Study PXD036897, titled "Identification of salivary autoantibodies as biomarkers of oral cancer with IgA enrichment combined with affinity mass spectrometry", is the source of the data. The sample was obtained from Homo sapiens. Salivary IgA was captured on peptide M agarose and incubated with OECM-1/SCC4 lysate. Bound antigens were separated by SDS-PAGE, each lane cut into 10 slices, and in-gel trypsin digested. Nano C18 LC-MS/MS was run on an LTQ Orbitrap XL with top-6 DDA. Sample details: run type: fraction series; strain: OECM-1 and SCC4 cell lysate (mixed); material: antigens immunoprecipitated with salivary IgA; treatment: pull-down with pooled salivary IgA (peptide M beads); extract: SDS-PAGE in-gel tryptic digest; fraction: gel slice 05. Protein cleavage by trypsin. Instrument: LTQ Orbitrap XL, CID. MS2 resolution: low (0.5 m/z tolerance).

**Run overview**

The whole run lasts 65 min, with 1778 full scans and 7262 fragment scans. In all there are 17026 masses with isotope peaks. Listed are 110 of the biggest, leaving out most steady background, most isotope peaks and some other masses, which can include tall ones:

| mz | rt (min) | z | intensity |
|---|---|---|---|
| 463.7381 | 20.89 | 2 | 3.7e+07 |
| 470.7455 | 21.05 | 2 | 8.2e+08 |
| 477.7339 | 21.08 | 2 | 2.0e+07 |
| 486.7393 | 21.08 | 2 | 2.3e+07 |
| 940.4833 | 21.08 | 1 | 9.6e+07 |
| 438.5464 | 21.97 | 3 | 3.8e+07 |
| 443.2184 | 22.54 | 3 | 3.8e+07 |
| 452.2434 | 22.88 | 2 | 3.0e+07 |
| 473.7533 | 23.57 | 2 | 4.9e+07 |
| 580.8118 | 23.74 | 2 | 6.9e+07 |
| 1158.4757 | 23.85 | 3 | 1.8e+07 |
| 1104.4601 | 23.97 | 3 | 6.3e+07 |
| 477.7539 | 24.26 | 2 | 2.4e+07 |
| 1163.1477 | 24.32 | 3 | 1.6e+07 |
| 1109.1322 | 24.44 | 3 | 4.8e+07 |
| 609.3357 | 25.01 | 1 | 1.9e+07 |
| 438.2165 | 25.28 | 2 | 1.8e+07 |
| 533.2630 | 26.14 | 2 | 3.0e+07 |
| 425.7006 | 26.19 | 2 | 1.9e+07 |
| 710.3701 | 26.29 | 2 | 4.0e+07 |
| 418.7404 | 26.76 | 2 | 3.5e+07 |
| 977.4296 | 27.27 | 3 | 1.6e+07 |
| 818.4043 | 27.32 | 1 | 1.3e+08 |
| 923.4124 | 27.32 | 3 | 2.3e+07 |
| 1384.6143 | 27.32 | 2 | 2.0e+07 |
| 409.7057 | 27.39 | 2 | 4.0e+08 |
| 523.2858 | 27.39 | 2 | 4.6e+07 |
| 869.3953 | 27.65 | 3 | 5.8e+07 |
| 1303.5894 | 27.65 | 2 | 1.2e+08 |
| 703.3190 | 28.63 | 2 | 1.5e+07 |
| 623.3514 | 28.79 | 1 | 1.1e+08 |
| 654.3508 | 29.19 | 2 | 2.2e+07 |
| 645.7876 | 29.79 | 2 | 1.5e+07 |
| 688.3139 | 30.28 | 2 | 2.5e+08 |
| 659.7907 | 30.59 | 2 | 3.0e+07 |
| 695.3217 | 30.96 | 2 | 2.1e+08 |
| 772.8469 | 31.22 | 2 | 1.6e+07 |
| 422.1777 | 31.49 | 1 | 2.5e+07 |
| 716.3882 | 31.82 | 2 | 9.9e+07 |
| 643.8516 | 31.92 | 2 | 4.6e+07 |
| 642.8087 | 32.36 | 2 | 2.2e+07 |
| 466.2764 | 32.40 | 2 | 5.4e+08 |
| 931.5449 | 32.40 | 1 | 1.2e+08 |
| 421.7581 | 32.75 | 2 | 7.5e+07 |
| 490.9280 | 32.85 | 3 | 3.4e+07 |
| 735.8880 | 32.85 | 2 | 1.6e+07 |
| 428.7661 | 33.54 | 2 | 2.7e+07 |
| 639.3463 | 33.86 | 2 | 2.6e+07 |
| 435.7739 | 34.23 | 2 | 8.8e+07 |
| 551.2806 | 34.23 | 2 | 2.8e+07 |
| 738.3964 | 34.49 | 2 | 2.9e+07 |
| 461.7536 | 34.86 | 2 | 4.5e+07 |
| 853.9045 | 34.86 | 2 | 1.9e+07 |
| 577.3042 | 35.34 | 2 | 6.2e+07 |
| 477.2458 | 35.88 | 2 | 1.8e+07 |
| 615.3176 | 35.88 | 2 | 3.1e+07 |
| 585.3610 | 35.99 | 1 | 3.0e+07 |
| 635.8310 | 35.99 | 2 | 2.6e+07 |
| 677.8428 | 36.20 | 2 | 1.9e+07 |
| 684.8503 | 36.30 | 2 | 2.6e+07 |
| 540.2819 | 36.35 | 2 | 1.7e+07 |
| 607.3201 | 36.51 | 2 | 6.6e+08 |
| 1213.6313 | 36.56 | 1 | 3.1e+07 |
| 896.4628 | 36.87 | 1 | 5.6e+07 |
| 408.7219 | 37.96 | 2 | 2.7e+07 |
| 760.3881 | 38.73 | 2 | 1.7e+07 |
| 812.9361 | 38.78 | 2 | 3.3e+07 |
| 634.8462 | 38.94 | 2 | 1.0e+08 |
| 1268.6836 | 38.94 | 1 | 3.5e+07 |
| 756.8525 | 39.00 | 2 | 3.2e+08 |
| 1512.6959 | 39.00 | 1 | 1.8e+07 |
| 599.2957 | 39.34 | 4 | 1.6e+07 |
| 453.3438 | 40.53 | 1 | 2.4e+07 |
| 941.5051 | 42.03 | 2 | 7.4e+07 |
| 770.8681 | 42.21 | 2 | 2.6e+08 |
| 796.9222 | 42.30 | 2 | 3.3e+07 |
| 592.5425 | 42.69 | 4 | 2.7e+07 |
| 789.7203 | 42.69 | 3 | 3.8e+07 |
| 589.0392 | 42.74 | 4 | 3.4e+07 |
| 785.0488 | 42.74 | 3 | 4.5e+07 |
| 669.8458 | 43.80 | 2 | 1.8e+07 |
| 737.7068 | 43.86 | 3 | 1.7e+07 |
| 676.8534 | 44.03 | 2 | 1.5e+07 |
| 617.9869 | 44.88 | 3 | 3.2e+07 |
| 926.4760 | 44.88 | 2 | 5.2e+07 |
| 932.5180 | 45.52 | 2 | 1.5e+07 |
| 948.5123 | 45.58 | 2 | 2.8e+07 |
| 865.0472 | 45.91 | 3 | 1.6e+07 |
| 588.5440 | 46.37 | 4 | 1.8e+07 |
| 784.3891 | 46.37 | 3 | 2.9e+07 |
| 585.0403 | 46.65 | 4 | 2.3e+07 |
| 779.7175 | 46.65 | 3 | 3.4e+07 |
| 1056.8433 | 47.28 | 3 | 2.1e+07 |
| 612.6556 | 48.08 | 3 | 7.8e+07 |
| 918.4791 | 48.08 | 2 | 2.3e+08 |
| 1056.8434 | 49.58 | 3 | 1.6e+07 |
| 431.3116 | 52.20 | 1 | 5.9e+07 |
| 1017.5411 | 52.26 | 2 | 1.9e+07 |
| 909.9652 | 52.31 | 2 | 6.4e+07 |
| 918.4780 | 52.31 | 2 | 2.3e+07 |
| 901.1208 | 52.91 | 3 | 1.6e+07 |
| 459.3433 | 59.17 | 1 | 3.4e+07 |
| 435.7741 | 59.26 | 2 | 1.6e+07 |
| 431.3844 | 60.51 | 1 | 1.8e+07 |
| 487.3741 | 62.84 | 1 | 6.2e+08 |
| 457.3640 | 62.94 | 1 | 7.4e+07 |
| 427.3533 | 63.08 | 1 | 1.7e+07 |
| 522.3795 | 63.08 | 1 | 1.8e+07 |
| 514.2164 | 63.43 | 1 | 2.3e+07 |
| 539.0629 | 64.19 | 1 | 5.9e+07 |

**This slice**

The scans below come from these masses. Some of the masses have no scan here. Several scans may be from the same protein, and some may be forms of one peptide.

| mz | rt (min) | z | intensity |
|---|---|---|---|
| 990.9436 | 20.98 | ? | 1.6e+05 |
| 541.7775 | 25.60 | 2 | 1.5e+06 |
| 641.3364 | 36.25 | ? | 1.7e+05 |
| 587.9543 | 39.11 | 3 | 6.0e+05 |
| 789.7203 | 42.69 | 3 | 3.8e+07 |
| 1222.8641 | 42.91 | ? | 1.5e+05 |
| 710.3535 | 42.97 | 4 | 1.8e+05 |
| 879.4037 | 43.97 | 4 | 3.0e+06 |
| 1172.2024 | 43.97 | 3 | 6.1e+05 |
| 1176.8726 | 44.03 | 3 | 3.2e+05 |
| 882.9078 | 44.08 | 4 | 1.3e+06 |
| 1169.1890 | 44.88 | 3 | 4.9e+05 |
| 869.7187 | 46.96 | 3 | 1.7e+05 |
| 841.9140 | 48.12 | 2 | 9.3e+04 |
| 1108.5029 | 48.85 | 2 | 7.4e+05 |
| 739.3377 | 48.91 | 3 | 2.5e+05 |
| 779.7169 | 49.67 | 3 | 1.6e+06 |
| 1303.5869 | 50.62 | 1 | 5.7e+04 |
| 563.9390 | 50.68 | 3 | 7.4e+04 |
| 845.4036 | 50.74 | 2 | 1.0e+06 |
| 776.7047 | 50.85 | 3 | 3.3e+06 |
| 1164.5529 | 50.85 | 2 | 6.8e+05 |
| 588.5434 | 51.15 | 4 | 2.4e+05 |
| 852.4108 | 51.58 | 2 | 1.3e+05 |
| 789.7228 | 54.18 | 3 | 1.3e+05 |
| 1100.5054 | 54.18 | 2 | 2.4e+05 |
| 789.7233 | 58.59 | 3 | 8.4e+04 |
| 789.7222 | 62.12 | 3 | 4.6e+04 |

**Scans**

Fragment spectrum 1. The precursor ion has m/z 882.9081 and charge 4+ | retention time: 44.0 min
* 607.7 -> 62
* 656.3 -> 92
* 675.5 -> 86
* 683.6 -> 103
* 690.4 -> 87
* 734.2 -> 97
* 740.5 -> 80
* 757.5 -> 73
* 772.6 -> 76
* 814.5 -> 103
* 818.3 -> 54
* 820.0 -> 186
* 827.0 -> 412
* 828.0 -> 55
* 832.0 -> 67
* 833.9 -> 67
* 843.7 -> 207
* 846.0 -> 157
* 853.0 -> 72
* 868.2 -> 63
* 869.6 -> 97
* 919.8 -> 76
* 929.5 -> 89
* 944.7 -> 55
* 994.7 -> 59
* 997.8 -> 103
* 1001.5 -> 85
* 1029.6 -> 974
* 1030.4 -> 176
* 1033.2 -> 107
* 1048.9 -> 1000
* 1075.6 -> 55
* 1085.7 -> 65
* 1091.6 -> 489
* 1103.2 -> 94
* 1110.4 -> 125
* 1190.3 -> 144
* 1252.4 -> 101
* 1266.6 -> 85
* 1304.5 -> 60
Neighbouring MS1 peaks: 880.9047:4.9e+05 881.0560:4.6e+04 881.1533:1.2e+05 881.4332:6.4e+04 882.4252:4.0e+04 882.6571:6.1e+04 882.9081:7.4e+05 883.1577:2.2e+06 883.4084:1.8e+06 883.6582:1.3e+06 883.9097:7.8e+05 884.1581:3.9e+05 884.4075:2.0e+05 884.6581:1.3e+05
Interpretation: SAVQGPPERDLC(cam)GC(pam)YSVSSVLPGC(cam)AEPWNHGK
Confidence: long shot, 35%
Fragment ions: y11 at 1252.4, y12(2+) at 683.6, y15(2+) at 820.0, y16(2+) at 869.6, y18(2+) at 994.7, y20(2+) at 1110.4, y20(3+) at 740.5, y21(2+) at 1190.3, y23(2+) at 1304.5, y27(3+) at 1029.6, y28(3+) at 1048.9, y29(3+) at 1091.6, b15(2+) at 853.0, b19(2+) at 1033.2

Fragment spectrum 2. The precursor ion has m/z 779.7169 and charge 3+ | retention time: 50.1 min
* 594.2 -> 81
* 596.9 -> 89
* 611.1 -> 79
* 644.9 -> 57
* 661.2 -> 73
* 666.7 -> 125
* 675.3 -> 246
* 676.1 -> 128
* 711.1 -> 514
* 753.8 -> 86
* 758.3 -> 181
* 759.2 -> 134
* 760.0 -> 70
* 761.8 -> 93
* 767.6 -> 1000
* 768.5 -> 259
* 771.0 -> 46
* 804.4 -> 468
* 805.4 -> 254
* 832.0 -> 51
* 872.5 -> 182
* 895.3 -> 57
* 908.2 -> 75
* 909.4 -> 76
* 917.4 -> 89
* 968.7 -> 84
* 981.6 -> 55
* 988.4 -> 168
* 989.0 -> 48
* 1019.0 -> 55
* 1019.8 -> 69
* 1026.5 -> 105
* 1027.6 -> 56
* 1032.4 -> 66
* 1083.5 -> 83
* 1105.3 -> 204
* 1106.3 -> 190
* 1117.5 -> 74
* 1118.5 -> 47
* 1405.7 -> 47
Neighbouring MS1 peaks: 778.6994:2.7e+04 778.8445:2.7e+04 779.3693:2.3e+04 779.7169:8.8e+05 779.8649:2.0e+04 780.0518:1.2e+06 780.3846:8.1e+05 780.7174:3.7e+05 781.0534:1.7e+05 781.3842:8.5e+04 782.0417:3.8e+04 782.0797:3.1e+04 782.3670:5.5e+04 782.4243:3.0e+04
Interpretation: KGDTFSC(cam)MVGHEALPLAFTQK
Confidence: near certain, 99%
Fragment ions: y5 at 594.2, y7 at 804.4, y8 at 917.4, y9 at 988.4, y10 at 1117.5, y16(3+) at 596.9, y17(2+) at 968.7, y18(2+) at 1019.0, y20(2+) at 1105.3, b9 at 1026.5, b10 at 1083.5, b12(2+) at 675.3, b13(2+) at 711.1, b14(2+) at 767.6, b16(2+) at 872.5, b18(2+) at 981.6, b19(2+) at 1032.4, b8-H2O at 909.4, b14-H2O(2+) at 758.3, b12-NH3(2+) or b12-H2O(2+) at 666.7, y7+i at 805.4, b9+i at 1027.6, y10+i at 1118.5

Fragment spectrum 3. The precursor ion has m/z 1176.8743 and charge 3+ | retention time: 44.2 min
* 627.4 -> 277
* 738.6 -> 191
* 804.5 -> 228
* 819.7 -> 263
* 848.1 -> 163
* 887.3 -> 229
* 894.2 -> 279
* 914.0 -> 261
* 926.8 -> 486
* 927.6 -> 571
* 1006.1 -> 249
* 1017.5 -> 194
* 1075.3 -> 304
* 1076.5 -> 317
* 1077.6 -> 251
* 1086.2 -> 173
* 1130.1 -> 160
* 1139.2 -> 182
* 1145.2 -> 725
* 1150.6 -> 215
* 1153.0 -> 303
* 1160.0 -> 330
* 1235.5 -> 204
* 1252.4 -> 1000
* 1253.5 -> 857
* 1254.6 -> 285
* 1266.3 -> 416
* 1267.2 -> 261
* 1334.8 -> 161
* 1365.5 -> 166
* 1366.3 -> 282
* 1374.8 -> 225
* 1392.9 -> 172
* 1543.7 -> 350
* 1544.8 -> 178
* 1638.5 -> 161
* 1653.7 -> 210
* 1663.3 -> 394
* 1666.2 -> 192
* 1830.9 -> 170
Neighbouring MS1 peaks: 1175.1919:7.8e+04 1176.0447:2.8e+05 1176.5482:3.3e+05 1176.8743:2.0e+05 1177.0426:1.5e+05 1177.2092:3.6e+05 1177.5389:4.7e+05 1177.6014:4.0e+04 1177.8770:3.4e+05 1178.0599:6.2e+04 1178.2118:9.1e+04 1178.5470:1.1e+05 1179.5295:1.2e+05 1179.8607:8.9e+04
Interpretation: SAVQGPPERDLC(cam)GC(pam)YSVSSVLPGC(cam)AEPWNHGK
Confidence: long shot, 35%
Fragment ions: y6 at 738.6, y11 at 1252.4, y12 at 1365.5, y15 at 1638.5, y27(2+) at 1543.7, b11 at 1150.6, b21(2+) at 1139.2, b30(2+) at 1663.3, y11-NH3 at 1235.5, b21-H2O(2+) at 1130.1, y11+i at 1253.5

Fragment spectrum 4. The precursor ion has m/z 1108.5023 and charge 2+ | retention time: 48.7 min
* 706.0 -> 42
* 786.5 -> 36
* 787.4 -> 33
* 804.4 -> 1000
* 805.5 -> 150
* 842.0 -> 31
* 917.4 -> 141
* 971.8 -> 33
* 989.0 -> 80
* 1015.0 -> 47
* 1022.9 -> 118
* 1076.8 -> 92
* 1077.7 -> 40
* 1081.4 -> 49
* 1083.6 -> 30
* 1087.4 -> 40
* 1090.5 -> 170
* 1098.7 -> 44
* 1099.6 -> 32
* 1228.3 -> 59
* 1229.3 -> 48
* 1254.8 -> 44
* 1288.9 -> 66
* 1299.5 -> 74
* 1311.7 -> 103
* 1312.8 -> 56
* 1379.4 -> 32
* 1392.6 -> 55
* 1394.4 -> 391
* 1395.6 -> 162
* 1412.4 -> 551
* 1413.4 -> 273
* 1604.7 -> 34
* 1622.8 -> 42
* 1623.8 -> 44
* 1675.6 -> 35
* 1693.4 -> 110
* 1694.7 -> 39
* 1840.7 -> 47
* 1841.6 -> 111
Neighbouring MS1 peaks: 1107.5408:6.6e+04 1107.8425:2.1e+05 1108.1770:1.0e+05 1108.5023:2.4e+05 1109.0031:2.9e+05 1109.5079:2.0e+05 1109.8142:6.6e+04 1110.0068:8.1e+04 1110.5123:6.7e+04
Interpretation: GDTFSC(triox)M(ox)VGHEALPLAFTQK
Confidence: very likely, 85%
Fragment ions: y7 at 804.4, y8 at 917.4, y11 at 1254.8, y12 at 1311.7, y13(2+) at 706.0, y18(2+) at 1022.9, b11 at 1228.3, b12 at 1299.5, b13 at 1412.4, b15 at 1622.8, b16 at 1693.4, b17 at 1840.7, y7-H2O at 786.5, y13-H2O at 1392.6, b10-H2O at 1081.4, b13-H2O at 1394.4, b15-H2O at 1604.7, b16-H2O at 1675.6, y7+i at 805.5, b11+i at 1229.3, y12+i at 1312.8, b13-H2O+i at 1395.6, b13+i at 1413.4, b15+i at 1623.8

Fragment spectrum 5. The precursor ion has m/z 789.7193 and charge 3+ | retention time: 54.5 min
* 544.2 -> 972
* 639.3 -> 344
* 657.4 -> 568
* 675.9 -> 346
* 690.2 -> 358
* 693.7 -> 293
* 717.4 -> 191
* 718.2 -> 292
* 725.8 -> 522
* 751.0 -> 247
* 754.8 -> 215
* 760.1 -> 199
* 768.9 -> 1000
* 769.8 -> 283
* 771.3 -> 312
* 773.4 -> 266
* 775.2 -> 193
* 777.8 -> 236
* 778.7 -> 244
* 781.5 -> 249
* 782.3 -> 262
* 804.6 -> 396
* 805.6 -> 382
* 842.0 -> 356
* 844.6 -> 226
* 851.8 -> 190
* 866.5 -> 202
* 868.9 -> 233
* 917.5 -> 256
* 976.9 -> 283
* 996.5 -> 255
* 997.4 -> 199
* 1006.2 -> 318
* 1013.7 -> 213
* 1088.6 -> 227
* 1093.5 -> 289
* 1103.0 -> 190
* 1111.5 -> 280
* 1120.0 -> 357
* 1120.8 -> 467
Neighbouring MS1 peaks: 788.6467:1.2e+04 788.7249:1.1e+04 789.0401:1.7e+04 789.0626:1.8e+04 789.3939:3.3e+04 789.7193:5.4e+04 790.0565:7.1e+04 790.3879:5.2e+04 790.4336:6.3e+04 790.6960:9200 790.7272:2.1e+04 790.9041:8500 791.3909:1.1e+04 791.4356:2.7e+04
Interpretation: KGDTFSC(cam)M(ox)VGHE(me)ALPLAFTQK
Confidence: long shot, 25%
Not ruled out: KGD(me)TFSC(cam)M(ox)VGHEALPLAFTQK - long shot, 10%
Too few site-determining ions to place the modification firmly.
Fragment ions (top candidate): y7 at 804.6, y8 at 917.5, y15(2+) at 866.5, y20(2+) at 1120.0, b12(2+) at 690.2, b13(2+) at 725.8, b14(2+) at 782.3, b18(2+) at 996.5, b14-H2O(2+) at 773.4

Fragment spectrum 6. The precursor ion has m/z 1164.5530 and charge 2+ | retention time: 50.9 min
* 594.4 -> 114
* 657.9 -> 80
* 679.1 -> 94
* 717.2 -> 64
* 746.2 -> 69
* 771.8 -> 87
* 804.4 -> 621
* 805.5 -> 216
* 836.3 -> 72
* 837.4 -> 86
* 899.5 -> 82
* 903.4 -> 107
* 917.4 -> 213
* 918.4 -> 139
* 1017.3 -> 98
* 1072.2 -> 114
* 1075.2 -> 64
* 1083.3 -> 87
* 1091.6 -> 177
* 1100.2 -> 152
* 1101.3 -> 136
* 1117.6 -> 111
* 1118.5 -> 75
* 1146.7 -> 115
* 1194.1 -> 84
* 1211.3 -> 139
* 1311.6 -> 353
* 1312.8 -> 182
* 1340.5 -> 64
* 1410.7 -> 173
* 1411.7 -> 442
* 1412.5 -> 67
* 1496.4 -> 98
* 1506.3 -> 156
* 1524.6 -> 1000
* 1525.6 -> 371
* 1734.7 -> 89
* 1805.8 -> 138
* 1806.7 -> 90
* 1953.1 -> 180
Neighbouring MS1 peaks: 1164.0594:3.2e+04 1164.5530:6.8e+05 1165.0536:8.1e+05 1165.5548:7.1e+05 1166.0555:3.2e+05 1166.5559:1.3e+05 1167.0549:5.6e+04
Against scan 2, this peptide measures about 9.04 Da lighter. The peaks in common include scan 2's y5, y7, y8 and y10. Shifted by that mass: scan 2's b9 to 1017.3.
Interpretation: KGDTFSC(triox)MVGHEALPLAFTQK
Confidence: likely, 80%
Fragment ions: y5 at 594.4, y7 at 804.4, y8 at 917.4, y10 at 1117.6, y12 at 1311.6, y13 at 1410.7, y14(2+) at 771.8, y19(2+) at 1072.2, b9 at 1017.3, b11 at 1211.3, b12 at 1340.5, b13 at 1411.7, b14 at 1524.6, b16 at 1734.7, b17 at 1805.8, b17(2+) at 903.4, b18 at 1953.1, y8-H2O at 899.5, b20(2+) or y20-H2O(2+) at 1091.6, y7+i at 805.5, y10+i at 1118.5, b13+i at 1412.5, b14+i at 1525.6, b17+i at 1806.7

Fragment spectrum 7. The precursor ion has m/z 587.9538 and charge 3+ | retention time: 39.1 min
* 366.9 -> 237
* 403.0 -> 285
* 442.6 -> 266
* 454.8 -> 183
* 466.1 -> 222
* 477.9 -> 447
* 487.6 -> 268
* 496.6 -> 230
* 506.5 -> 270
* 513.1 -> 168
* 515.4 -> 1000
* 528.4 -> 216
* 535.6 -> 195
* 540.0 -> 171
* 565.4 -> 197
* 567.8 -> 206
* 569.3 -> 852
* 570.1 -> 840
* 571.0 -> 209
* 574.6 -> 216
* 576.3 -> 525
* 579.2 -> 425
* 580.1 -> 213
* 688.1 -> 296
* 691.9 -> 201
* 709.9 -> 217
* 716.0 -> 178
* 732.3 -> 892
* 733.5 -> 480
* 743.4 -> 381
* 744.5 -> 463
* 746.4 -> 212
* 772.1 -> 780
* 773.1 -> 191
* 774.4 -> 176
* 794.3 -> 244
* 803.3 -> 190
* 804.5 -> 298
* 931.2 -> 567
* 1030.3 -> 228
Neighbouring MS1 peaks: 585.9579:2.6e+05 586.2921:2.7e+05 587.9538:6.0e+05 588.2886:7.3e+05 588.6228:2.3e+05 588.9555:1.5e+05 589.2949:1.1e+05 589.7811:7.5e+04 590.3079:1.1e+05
Interpretation: SSLRAEDTAVYYC(cam)VK
Confidence: likely, 65%
Fragment ions: y4 at 569.3, y5 at 732.3, y5(2+) at 366.9, y13(2+) at 794.3, b9(2+) at 466.1, b10 at 1030.3, b5 or b10(2+) at 515.4

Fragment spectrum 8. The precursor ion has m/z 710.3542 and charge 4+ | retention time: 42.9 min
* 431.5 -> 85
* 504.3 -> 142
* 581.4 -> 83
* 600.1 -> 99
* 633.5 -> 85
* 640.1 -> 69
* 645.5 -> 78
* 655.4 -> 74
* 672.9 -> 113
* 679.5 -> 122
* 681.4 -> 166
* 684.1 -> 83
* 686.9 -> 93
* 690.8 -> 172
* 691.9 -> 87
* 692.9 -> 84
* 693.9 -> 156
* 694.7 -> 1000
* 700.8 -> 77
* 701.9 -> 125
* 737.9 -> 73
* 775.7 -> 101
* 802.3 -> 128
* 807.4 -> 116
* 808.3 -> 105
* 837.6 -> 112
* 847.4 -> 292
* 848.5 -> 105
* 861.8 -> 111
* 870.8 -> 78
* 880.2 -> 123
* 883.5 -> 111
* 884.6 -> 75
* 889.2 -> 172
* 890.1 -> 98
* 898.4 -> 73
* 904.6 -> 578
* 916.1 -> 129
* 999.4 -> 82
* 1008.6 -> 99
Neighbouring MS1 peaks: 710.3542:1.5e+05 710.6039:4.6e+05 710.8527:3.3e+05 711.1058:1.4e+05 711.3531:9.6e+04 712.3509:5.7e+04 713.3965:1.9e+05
Interpretation: KGDTFSC(cam)M(ox)VGHEALPLAFTQKTIDR
Confidence: near certain, 99%
Fragment ions: y4 at 504.3, y7(2+) at 431.5, y8 at 1008.6, y11(2+) at 645.5, y12(2+) at 701.9, y13(2+) at 737.9, y14(2+) at 802.3, y15(2+) at 870.8, y24(3+) at 904.6, b14(2+) at 775.7, b17(2+) at 916.1

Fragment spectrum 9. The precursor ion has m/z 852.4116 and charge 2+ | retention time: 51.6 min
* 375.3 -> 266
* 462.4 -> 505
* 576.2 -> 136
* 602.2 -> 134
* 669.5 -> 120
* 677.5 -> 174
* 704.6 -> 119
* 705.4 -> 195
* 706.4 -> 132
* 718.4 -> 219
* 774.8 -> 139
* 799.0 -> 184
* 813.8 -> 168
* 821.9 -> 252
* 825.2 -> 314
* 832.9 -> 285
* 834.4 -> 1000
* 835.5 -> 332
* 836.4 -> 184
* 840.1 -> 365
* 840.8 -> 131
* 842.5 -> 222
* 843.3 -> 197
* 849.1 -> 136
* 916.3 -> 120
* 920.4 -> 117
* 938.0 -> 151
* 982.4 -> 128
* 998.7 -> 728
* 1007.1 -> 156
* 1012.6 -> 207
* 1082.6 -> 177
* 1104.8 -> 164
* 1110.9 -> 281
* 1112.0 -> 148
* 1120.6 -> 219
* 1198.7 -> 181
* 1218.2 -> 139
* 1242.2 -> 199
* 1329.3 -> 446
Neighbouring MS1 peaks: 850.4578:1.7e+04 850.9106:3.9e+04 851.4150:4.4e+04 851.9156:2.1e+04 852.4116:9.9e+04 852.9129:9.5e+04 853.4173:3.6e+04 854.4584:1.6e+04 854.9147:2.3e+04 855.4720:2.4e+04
Interpretation: no peptide assigned

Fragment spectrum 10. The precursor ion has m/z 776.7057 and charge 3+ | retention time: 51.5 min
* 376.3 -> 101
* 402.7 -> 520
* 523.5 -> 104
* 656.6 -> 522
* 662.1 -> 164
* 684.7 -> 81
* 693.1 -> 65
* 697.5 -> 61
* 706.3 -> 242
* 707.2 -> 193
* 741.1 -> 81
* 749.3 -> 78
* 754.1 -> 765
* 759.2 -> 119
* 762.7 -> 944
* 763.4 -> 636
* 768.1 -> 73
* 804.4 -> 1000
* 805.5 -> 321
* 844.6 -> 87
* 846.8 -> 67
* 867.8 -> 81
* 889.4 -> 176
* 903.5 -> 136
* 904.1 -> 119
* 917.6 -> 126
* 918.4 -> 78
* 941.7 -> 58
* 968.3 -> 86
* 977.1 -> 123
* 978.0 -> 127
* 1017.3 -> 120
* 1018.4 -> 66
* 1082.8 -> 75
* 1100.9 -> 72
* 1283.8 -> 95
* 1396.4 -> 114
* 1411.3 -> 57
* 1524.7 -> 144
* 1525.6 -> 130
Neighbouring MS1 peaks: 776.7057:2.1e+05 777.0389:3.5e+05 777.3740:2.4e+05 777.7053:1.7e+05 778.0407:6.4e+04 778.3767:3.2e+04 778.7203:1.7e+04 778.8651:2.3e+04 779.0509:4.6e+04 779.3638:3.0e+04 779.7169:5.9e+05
Relative to scan 2, the neutral mass is about 9.03 Da lighter. Shared peaks include that scan's y7 and y8. Moved by the same mass, divided by the ion's charge: scan 2's b9 to 1017.3, b14(2+) to 762.7, b16(2+) to 867.8, b18(2+) to 977.1, y20(2+) to 1100.9.
Interpretation: KGDTFSC(triox)MVGHEALPLAFTQK
Confidence: likely, 80%
Fragment ions: y3 at 376.3, y4 at 523.5, y7 at 804.4, y7(2+) at 402.7, y8 at 917.6, y12(2+) at 656.6, y15(2+) at 846.8, y20(2+) at 1100.9, b9 at 1017.3, b13 at 1411.3, b14 at 1524.7, b14(2+) at 762.7, b16(2+) at 867.8, b17(2+) at 903.5, b18(2+) at 977.1, b14-H2O(2+) at 754.1, b13(2+) or y13(2+) at 706.3, y7+i at 805.5, b9+i at 1018.4, b14+i at 1525.6

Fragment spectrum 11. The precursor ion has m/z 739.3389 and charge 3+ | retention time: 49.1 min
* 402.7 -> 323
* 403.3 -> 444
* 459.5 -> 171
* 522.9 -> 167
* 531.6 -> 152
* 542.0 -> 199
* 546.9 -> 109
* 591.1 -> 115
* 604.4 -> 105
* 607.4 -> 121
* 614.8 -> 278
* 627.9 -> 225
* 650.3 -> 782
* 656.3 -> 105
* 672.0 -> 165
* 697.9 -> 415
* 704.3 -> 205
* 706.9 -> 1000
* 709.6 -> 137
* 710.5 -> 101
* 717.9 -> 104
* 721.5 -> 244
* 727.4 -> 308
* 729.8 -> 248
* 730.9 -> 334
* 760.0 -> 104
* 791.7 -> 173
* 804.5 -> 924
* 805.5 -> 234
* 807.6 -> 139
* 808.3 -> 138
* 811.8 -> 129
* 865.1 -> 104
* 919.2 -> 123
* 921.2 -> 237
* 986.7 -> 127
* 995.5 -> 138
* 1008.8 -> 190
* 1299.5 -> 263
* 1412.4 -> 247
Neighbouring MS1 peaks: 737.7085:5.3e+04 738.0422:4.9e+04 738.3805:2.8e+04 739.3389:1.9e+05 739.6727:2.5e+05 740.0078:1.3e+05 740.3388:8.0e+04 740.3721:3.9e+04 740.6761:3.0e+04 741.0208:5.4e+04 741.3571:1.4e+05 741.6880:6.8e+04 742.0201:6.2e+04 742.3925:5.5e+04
Interpretation: GDTFSC(triox)M(ox)VGHEALPLAFTQK
Confidence: long shot, 30%
Fragment ions: y4 at 522.9, y7 at 804.5, y7(2+) at 402.7, y8(2+) at 459.5, y11(2+) at 627.9, y12(2+) at 656.3, b11(2+) at 614.8, b12 at 1299.5, b12(2+) at 650.3, b13 at 1412.4, b13(2+) at 706.9, b15(2+) at 811.8, b17(2+) at 921.2, b13-H2O(2+) at 697.9, y7+i at 805.5

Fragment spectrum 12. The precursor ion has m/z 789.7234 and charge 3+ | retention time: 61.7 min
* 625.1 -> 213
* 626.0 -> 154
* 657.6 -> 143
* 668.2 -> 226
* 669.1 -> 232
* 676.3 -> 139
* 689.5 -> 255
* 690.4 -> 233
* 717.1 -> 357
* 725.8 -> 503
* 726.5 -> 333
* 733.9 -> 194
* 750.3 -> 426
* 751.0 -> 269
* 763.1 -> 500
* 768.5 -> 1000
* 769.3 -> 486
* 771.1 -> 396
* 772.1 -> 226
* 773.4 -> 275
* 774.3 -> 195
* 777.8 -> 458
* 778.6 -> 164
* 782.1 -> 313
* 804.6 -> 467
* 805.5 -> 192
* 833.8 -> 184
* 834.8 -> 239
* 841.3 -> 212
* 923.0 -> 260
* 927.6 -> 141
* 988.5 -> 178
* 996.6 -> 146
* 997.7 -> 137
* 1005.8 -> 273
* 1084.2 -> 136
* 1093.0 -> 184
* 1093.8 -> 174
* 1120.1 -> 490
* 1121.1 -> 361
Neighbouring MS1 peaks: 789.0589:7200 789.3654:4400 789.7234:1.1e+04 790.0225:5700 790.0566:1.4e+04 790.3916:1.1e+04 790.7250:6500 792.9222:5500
Interpretation: no peptide assigned

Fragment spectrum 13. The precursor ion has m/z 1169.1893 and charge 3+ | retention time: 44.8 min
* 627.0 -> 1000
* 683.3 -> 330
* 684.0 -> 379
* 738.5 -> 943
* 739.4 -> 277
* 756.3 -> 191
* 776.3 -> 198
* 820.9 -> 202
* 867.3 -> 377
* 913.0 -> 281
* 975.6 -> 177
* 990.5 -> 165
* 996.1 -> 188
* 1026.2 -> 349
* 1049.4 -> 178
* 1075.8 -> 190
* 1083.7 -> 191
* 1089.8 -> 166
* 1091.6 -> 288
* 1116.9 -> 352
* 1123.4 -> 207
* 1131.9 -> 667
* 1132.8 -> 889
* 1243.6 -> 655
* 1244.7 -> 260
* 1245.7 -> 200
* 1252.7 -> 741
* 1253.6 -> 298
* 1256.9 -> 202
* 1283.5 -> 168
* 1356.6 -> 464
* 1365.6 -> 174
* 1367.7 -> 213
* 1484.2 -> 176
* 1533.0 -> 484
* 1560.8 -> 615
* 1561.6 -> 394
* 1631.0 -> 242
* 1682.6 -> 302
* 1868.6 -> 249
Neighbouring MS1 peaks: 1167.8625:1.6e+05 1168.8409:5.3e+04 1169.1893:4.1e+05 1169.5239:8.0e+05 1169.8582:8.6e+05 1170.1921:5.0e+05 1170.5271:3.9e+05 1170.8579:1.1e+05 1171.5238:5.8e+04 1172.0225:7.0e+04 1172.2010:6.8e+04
Interpretation: SAVQGPPERDLC(cam)GC(triox)YSVSSVLPGC(cam)AEPWNHGK
Confidence: long shot, 35%
Fragment ions: y6 at 738.5, y7 at 867.3, y11 at 1252.7, y11(2+) at 627.0, y12 at 1365.6, y12(2+) at 683.3, y14(2+) at 776.3, y17(2+) at 913.0, y28(2+) at 1560.8, y29(3+) at 1083.7, y30(3+) at 1116.9, b13 at 1367.7, y20-H2O(2+) at 1089.8, y23-H2O(2+) at 1283.5, y6+i at 739.4, y11+i at 1253.6

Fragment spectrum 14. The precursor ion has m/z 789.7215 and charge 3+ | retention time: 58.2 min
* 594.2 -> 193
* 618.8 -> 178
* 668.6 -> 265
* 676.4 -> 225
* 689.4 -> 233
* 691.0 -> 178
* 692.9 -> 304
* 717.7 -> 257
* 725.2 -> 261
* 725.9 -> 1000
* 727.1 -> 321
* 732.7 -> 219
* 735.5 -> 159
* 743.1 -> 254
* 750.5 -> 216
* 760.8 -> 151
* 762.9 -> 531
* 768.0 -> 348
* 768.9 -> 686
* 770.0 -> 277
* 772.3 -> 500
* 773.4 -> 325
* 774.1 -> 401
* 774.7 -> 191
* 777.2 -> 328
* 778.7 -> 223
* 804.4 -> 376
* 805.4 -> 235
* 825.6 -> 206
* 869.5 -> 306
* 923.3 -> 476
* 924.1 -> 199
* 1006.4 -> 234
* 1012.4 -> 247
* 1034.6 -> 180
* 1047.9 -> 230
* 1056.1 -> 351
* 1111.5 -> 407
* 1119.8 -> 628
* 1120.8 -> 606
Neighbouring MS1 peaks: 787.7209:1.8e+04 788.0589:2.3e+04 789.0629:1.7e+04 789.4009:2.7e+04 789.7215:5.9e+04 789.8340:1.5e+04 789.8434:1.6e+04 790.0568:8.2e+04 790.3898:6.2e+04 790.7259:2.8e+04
Interpretation: no confident match

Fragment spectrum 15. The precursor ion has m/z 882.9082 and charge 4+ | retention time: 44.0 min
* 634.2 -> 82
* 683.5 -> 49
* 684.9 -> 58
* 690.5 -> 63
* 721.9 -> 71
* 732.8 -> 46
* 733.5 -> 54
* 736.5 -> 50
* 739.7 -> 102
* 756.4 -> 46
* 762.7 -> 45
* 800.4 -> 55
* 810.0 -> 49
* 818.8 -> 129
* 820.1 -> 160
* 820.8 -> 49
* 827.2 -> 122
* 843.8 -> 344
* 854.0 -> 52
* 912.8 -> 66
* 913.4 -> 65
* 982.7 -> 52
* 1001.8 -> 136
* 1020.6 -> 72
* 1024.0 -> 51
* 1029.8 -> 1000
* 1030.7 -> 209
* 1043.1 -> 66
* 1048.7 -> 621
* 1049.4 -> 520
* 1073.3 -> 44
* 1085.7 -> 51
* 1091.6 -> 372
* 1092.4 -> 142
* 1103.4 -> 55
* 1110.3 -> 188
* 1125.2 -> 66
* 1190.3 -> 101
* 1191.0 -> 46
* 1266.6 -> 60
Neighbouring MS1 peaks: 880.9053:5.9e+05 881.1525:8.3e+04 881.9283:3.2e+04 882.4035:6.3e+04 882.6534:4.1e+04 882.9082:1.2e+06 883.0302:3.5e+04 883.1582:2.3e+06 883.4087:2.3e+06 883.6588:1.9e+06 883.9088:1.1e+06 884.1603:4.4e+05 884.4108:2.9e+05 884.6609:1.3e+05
Interpretation: SAVQGPPERDLC(cam)GC(cam)YSVSSVLPGC(cam)AE(me)PWNHGK
Confidence: long shot, 30%
Fragment ions: y11 at 1266.6, y11(2+) at 634.2, y12(2+) at 690.5, y15(2+) at 827.2, y18(2+) at 1001.8, y20(2+) at 1110.3, y21(2+) at 1190.3, y27(3+) at 1029.8, y28(3+) at 1048.7, y29(3+) at 1091.6, b18(2+) at 982.7, b10-NH3 at 1020.6

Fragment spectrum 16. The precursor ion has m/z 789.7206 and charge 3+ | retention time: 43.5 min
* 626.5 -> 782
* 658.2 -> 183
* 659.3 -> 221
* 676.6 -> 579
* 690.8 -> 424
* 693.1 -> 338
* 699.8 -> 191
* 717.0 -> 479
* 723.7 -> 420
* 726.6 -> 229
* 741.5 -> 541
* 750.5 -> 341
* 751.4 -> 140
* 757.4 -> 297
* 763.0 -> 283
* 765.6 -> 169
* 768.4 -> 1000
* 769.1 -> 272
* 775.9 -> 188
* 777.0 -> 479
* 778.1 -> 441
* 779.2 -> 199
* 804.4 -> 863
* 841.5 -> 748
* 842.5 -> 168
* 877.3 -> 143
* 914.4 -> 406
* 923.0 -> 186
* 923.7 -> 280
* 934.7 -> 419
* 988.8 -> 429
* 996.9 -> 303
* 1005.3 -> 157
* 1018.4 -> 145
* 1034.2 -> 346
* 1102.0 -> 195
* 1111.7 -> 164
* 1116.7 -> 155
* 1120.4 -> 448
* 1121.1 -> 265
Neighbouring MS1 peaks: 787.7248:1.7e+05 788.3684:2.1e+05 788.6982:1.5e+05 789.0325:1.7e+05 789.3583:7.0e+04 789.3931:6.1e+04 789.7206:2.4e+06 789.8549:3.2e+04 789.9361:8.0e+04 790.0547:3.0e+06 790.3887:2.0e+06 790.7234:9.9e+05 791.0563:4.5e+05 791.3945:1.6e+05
Interpretation: no confident match

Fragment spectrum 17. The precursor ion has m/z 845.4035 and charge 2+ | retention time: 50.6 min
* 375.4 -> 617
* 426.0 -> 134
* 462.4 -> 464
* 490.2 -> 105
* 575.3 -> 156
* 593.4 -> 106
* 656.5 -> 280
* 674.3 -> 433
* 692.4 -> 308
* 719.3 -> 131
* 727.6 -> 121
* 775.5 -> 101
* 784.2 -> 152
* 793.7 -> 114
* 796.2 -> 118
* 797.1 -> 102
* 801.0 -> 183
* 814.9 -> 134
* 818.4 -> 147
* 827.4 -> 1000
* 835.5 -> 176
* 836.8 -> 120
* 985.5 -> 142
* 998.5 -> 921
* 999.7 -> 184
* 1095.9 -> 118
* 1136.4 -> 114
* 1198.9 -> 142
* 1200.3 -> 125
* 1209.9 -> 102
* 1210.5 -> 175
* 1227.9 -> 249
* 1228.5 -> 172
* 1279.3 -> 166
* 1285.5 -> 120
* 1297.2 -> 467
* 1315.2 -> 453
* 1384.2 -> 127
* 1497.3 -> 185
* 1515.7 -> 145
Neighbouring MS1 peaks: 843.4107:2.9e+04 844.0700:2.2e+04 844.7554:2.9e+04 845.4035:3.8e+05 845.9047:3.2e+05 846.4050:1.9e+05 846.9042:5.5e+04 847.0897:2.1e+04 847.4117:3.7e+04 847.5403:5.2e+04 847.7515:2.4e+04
Interpretation: DTSTSTVYMELSSLR
Confidence: near certain, 99%
Fragment ions: y3 at 375.4, y4 at 462.4, y7 at 835.5, y8 at 998.5, y10 at 1198.9, y11 at 1285.5, b6 at 593.4, b7 at 692.4, b11 at 1228.5, b14 at 1515.7, y7-NH3 at 818.4, b7-H2O at 674.3, b11-H2O at 1210.5, y5 or b6-H2O at 575.3

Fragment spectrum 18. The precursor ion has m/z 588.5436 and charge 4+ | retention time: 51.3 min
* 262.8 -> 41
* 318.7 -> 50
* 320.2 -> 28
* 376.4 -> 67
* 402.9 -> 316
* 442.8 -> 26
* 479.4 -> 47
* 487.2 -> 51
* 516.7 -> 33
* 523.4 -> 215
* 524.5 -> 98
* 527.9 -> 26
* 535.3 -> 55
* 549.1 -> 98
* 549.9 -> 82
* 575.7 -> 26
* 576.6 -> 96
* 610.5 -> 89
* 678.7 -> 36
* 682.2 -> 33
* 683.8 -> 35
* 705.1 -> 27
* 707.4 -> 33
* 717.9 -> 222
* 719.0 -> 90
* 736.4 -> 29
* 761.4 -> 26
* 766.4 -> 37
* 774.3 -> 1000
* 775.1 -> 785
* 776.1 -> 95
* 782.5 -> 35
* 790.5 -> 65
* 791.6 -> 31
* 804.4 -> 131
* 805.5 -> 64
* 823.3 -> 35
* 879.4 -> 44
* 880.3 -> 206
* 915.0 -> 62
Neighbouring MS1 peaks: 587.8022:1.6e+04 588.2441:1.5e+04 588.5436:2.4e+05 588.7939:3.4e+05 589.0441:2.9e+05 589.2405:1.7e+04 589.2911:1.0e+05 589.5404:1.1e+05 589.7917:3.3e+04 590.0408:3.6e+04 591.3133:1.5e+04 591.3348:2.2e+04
Interpretation: KGETFSC(cam)MVGHEALPLAFTQK
Confidence: likely, 75%
Not ruled out: KGDTFSC(cam)MVGHE(me)ALPLAFTQK - long shot, 10%
Another sequence also explains some of the peaks.
Fragment ions (top candidate): y3 at 376.4, y4 at 523.4, y6 at 707.4, y7 at 804.4, y7(2+) at 402.9, b13(2+) at 717.9, b14(2+) at 774.3, b16(2+) at 879.4, b17(2+) at 915.0, b17(3+) at 610.5, b15(3+) or b10(2+) at 549.1, y4+i at 524.5, y7+i at 805.5

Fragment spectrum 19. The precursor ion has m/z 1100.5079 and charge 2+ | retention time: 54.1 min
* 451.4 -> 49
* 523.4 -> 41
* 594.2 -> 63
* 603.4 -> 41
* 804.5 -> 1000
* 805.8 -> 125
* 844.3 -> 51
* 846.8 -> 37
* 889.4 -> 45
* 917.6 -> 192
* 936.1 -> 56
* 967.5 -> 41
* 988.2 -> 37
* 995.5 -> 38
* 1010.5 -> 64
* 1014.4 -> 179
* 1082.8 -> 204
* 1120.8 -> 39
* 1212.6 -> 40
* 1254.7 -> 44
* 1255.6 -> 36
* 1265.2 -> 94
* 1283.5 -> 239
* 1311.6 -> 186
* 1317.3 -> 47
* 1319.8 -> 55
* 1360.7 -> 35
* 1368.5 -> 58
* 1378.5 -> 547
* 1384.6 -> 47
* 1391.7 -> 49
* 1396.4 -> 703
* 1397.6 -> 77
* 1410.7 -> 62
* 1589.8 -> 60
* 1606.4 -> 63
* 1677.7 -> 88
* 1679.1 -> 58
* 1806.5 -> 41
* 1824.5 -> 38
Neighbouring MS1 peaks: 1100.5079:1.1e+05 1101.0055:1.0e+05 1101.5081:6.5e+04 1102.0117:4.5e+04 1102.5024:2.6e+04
Compared with scan 4, the neutral mass is about 15.99 Da lighter. The peaks in common include scan 4's y7, y8, y11 and y12. Shifted by that mass: that scan's b12 to 1283.5, b13 to 1396.4, b16 to 1677.7.
Interpretation: GDTFSC(triox)MVGHEALPLAFTQK
Confidence: likely, 70%
Fragment ions: y5 at 594.2, y7 at 804.5, y8 at 917.6, y11 at 1254.7, y12 at 1311.6, y13 at 1410.7, y15(2+) at 846.8, y18(2+) at 1014.4, b8 at 889.4, b12 at 1283.5, b13 at 1396.4, b16 at 1677.7, b13-H2O at 1378.5, a13 at 1368.5, y11+i at 1255.6, b13+i at 1397.6

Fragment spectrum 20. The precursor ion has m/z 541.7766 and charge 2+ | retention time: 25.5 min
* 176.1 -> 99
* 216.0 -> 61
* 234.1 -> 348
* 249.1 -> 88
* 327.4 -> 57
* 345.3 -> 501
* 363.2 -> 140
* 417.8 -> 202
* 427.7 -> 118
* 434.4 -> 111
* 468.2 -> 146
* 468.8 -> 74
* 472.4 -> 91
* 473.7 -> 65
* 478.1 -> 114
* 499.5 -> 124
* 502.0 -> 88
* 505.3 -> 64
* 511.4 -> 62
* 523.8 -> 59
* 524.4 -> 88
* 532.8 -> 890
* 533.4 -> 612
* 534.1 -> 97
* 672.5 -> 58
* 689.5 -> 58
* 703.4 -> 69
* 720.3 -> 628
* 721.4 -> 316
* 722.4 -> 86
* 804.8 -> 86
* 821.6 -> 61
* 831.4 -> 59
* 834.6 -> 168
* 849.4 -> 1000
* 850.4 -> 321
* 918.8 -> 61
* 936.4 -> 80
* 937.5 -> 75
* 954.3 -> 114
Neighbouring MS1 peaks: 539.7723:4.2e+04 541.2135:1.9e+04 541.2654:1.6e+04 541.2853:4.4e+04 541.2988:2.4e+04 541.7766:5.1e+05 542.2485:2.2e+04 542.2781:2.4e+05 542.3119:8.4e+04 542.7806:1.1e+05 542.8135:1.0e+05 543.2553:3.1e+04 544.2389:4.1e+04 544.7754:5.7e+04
Interpretation: unidentified

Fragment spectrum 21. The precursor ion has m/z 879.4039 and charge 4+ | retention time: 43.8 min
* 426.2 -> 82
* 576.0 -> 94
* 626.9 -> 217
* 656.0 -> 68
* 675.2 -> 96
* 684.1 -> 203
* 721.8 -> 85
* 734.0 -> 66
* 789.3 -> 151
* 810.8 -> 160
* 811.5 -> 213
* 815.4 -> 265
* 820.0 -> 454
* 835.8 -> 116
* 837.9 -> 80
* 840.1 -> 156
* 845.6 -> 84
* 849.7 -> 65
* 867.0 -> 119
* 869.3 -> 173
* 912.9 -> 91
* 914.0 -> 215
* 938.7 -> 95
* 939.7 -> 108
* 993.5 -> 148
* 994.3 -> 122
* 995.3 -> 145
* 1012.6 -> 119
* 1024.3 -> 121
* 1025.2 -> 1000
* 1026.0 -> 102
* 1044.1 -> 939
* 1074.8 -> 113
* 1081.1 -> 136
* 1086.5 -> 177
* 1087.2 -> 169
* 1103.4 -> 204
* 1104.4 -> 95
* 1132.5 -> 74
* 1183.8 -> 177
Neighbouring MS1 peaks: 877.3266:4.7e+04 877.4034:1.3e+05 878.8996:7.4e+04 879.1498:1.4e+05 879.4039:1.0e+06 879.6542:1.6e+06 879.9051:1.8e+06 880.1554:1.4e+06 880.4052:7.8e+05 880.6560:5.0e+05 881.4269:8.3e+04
Interpretation: SAVQGPPERDLC(cam)GC(cam)YSVSSVLPGC(cam)AEPWNHGK
Confidence: very likely, 90%
Fragment ions: y11(2+) at 626.9, y15(2+) at 820.0, y16(2+) at 869.3, y17(2+) at 912.9, y19(2+) at 1074.8, y20(2+) at 1103.4, y21(3+) at 789.3, y27(3+) at 1025.2, y28(3+) at 1044.1, b11(2+) at 576.0, b12(2+) at 656.0, b5-NH3 at 426.2, b17(2+) or y8 at 938.7

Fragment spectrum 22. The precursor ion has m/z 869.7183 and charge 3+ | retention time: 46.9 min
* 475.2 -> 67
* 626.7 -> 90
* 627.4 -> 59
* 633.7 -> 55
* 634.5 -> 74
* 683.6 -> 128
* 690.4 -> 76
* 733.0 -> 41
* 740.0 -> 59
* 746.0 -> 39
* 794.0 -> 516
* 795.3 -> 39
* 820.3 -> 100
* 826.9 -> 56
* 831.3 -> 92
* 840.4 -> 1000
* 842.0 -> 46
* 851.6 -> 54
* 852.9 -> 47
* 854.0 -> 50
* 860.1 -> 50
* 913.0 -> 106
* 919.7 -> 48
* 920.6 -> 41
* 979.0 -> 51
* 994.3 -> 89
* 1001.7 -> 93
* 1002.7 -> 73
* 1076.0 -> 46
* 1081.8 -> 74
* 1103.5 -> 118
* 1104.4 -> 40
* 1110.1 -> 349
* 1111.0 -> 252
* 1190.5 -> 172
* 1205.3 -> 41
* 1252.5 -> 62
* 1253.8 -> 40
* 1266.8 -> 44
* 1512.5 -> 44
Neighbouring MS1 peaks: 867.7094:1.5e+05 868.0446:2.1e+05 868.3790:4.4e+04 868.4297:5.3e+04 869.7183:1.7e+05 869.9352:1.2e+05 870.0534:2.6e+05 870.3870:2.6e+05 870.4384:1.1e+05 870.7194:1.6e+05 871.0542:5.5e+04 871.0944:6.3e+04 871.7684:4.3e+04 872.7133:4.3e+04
Interpretation: DLC(pam)GC(cam)YSVSSVLPGC(cam)AEPWNHGK
Confidence: long shot, 35%
Fragment ions: y11 at 1252.5, y11(2+) at 626.7, y12(2+) at 683.6, y13(2+) at 733.0, y15(2+) at 820.3, y17(2+) at 913.0, y18(2+) at 994.3, y21(2+) at 1190.5, y21(3+) at 794.0, y22(3+) at 831.3

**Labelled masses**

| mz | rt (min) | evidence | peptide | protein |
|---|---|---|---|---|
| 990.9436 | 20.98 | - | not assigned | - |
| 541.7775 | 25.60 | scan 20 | not assigned | - |
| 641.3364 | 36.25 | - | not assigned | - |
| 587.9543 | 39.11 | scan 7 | SSLRAEDTAVYYC(cam)VK (uncertain) | IGHV3-64D, if the peptide is right |
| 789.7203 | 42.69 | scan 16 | not assigned | - |
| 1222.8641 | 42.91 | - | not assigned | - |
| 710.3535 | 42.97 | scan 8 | KGDTFSC(cam)M(ox)VGHEALPLAFTQKTIDR | IGHA1 |
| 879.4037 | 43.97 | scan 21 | SAVQGPPERDLC(cam)GC(cam)YSVSSVLPGC(cam)AEPWNHGK | IGHA1 |
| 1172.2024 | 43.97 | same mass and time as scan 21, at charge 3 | SAVQGPPERDLC(cam)GC(cam)YSVSSVLPGC(cam)AEPWNHGK | IGHA1 |
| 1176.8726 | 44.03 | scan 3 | SAVQGPPERDLC(cam)GC(pam)YSVSSVLPGC(cam)AEPWNHGK (only a guess) | IGHA1, if the peptide is right |
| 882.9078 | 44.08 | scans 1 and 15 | SAVQGPPERDLC(cam)GC(pam)YSVSSVLPGC(cam)AEPWNHGK (only a guess) | IGHA1, if the peptide is right |
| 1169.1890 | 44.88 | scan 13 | SAVQGPPERDLC(cam)GC(triox)YSVSSVLPGC(cam)AEPWNHGK (only a guess) | IGHA1, if the peptide is right |
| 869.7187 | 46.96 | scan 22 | DLC(pam)GC(cam)YSVSSVLPGC(cam)AEPWNHGK (only a guess) | IGHA1, if the peptide is right |
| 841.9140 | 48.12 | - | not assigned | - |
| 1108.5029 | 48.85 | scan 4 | GDTFSC(triox)M(ox)VGHEALPLAFTQK | IGHA1 |
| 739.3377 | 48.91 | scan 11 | GDTFSC(triox)M(ox)VGHEALPLAFTQK (only a guess) | IGHA1, if the peptide is right |
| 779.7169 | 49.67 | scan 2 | KGDTFSC(cam)MVGHEALPLAFTQK | IGHA1 |
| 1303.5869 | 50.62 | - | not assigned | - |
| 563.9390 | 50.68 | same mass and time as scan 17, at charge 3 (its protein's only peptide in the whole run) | DTSTSTVYMELSSLR | IGHV1-46 (rests on one peptide) |
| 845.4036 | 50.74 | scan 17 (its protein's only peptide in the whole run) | DTSTSTVYMELSSLR | IGHV1-46 (rests on one peptide) |
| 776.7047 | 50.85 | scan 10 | KGDTFSC(triox)MVGHEALPLAFTQK (uncertain) | IGHA1, if the peptide is right |
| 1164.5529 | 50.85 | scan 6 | KGDTFSC(triox)MVGHEALPLAFTQK (uncertain) | IGHA1, if the peptide is right |
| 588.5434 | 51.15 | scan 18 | KGETFSC(cam)MVGHEALPLAFTQK (uncertain) | Immunoglobulin alpha-2 heavy chain (P0DOX2) (or a close relative), if the peptide is right |
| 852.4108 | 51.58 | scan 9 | not assigned | - |
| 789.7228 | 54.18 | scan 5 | KGDTFSC(cam)M(ox)VGHE(me)ALPLAFTQK (only a guess) | IGHA1, if the peptide is right |
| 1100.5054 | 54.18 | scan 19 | GDTFSC(triox)MVGHEALPLAFTQK (uncertain) | IGHA1, if the peptide is right |
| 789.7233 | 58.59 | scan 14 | not assigned | - |
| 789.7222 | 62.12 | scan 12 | not assigned | - |

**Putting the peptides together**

- Scans 2, 4, 8 and 21: 4 peptides of Immunoglobulin heavy constant alpha 1 (IGHA1, P01876). These scans cover residues 169-200 and 307-331 of its 398 residues. Scans 1, 3, 5, 6, 10, 11, 13, 15, 19 and 22 may belong here too.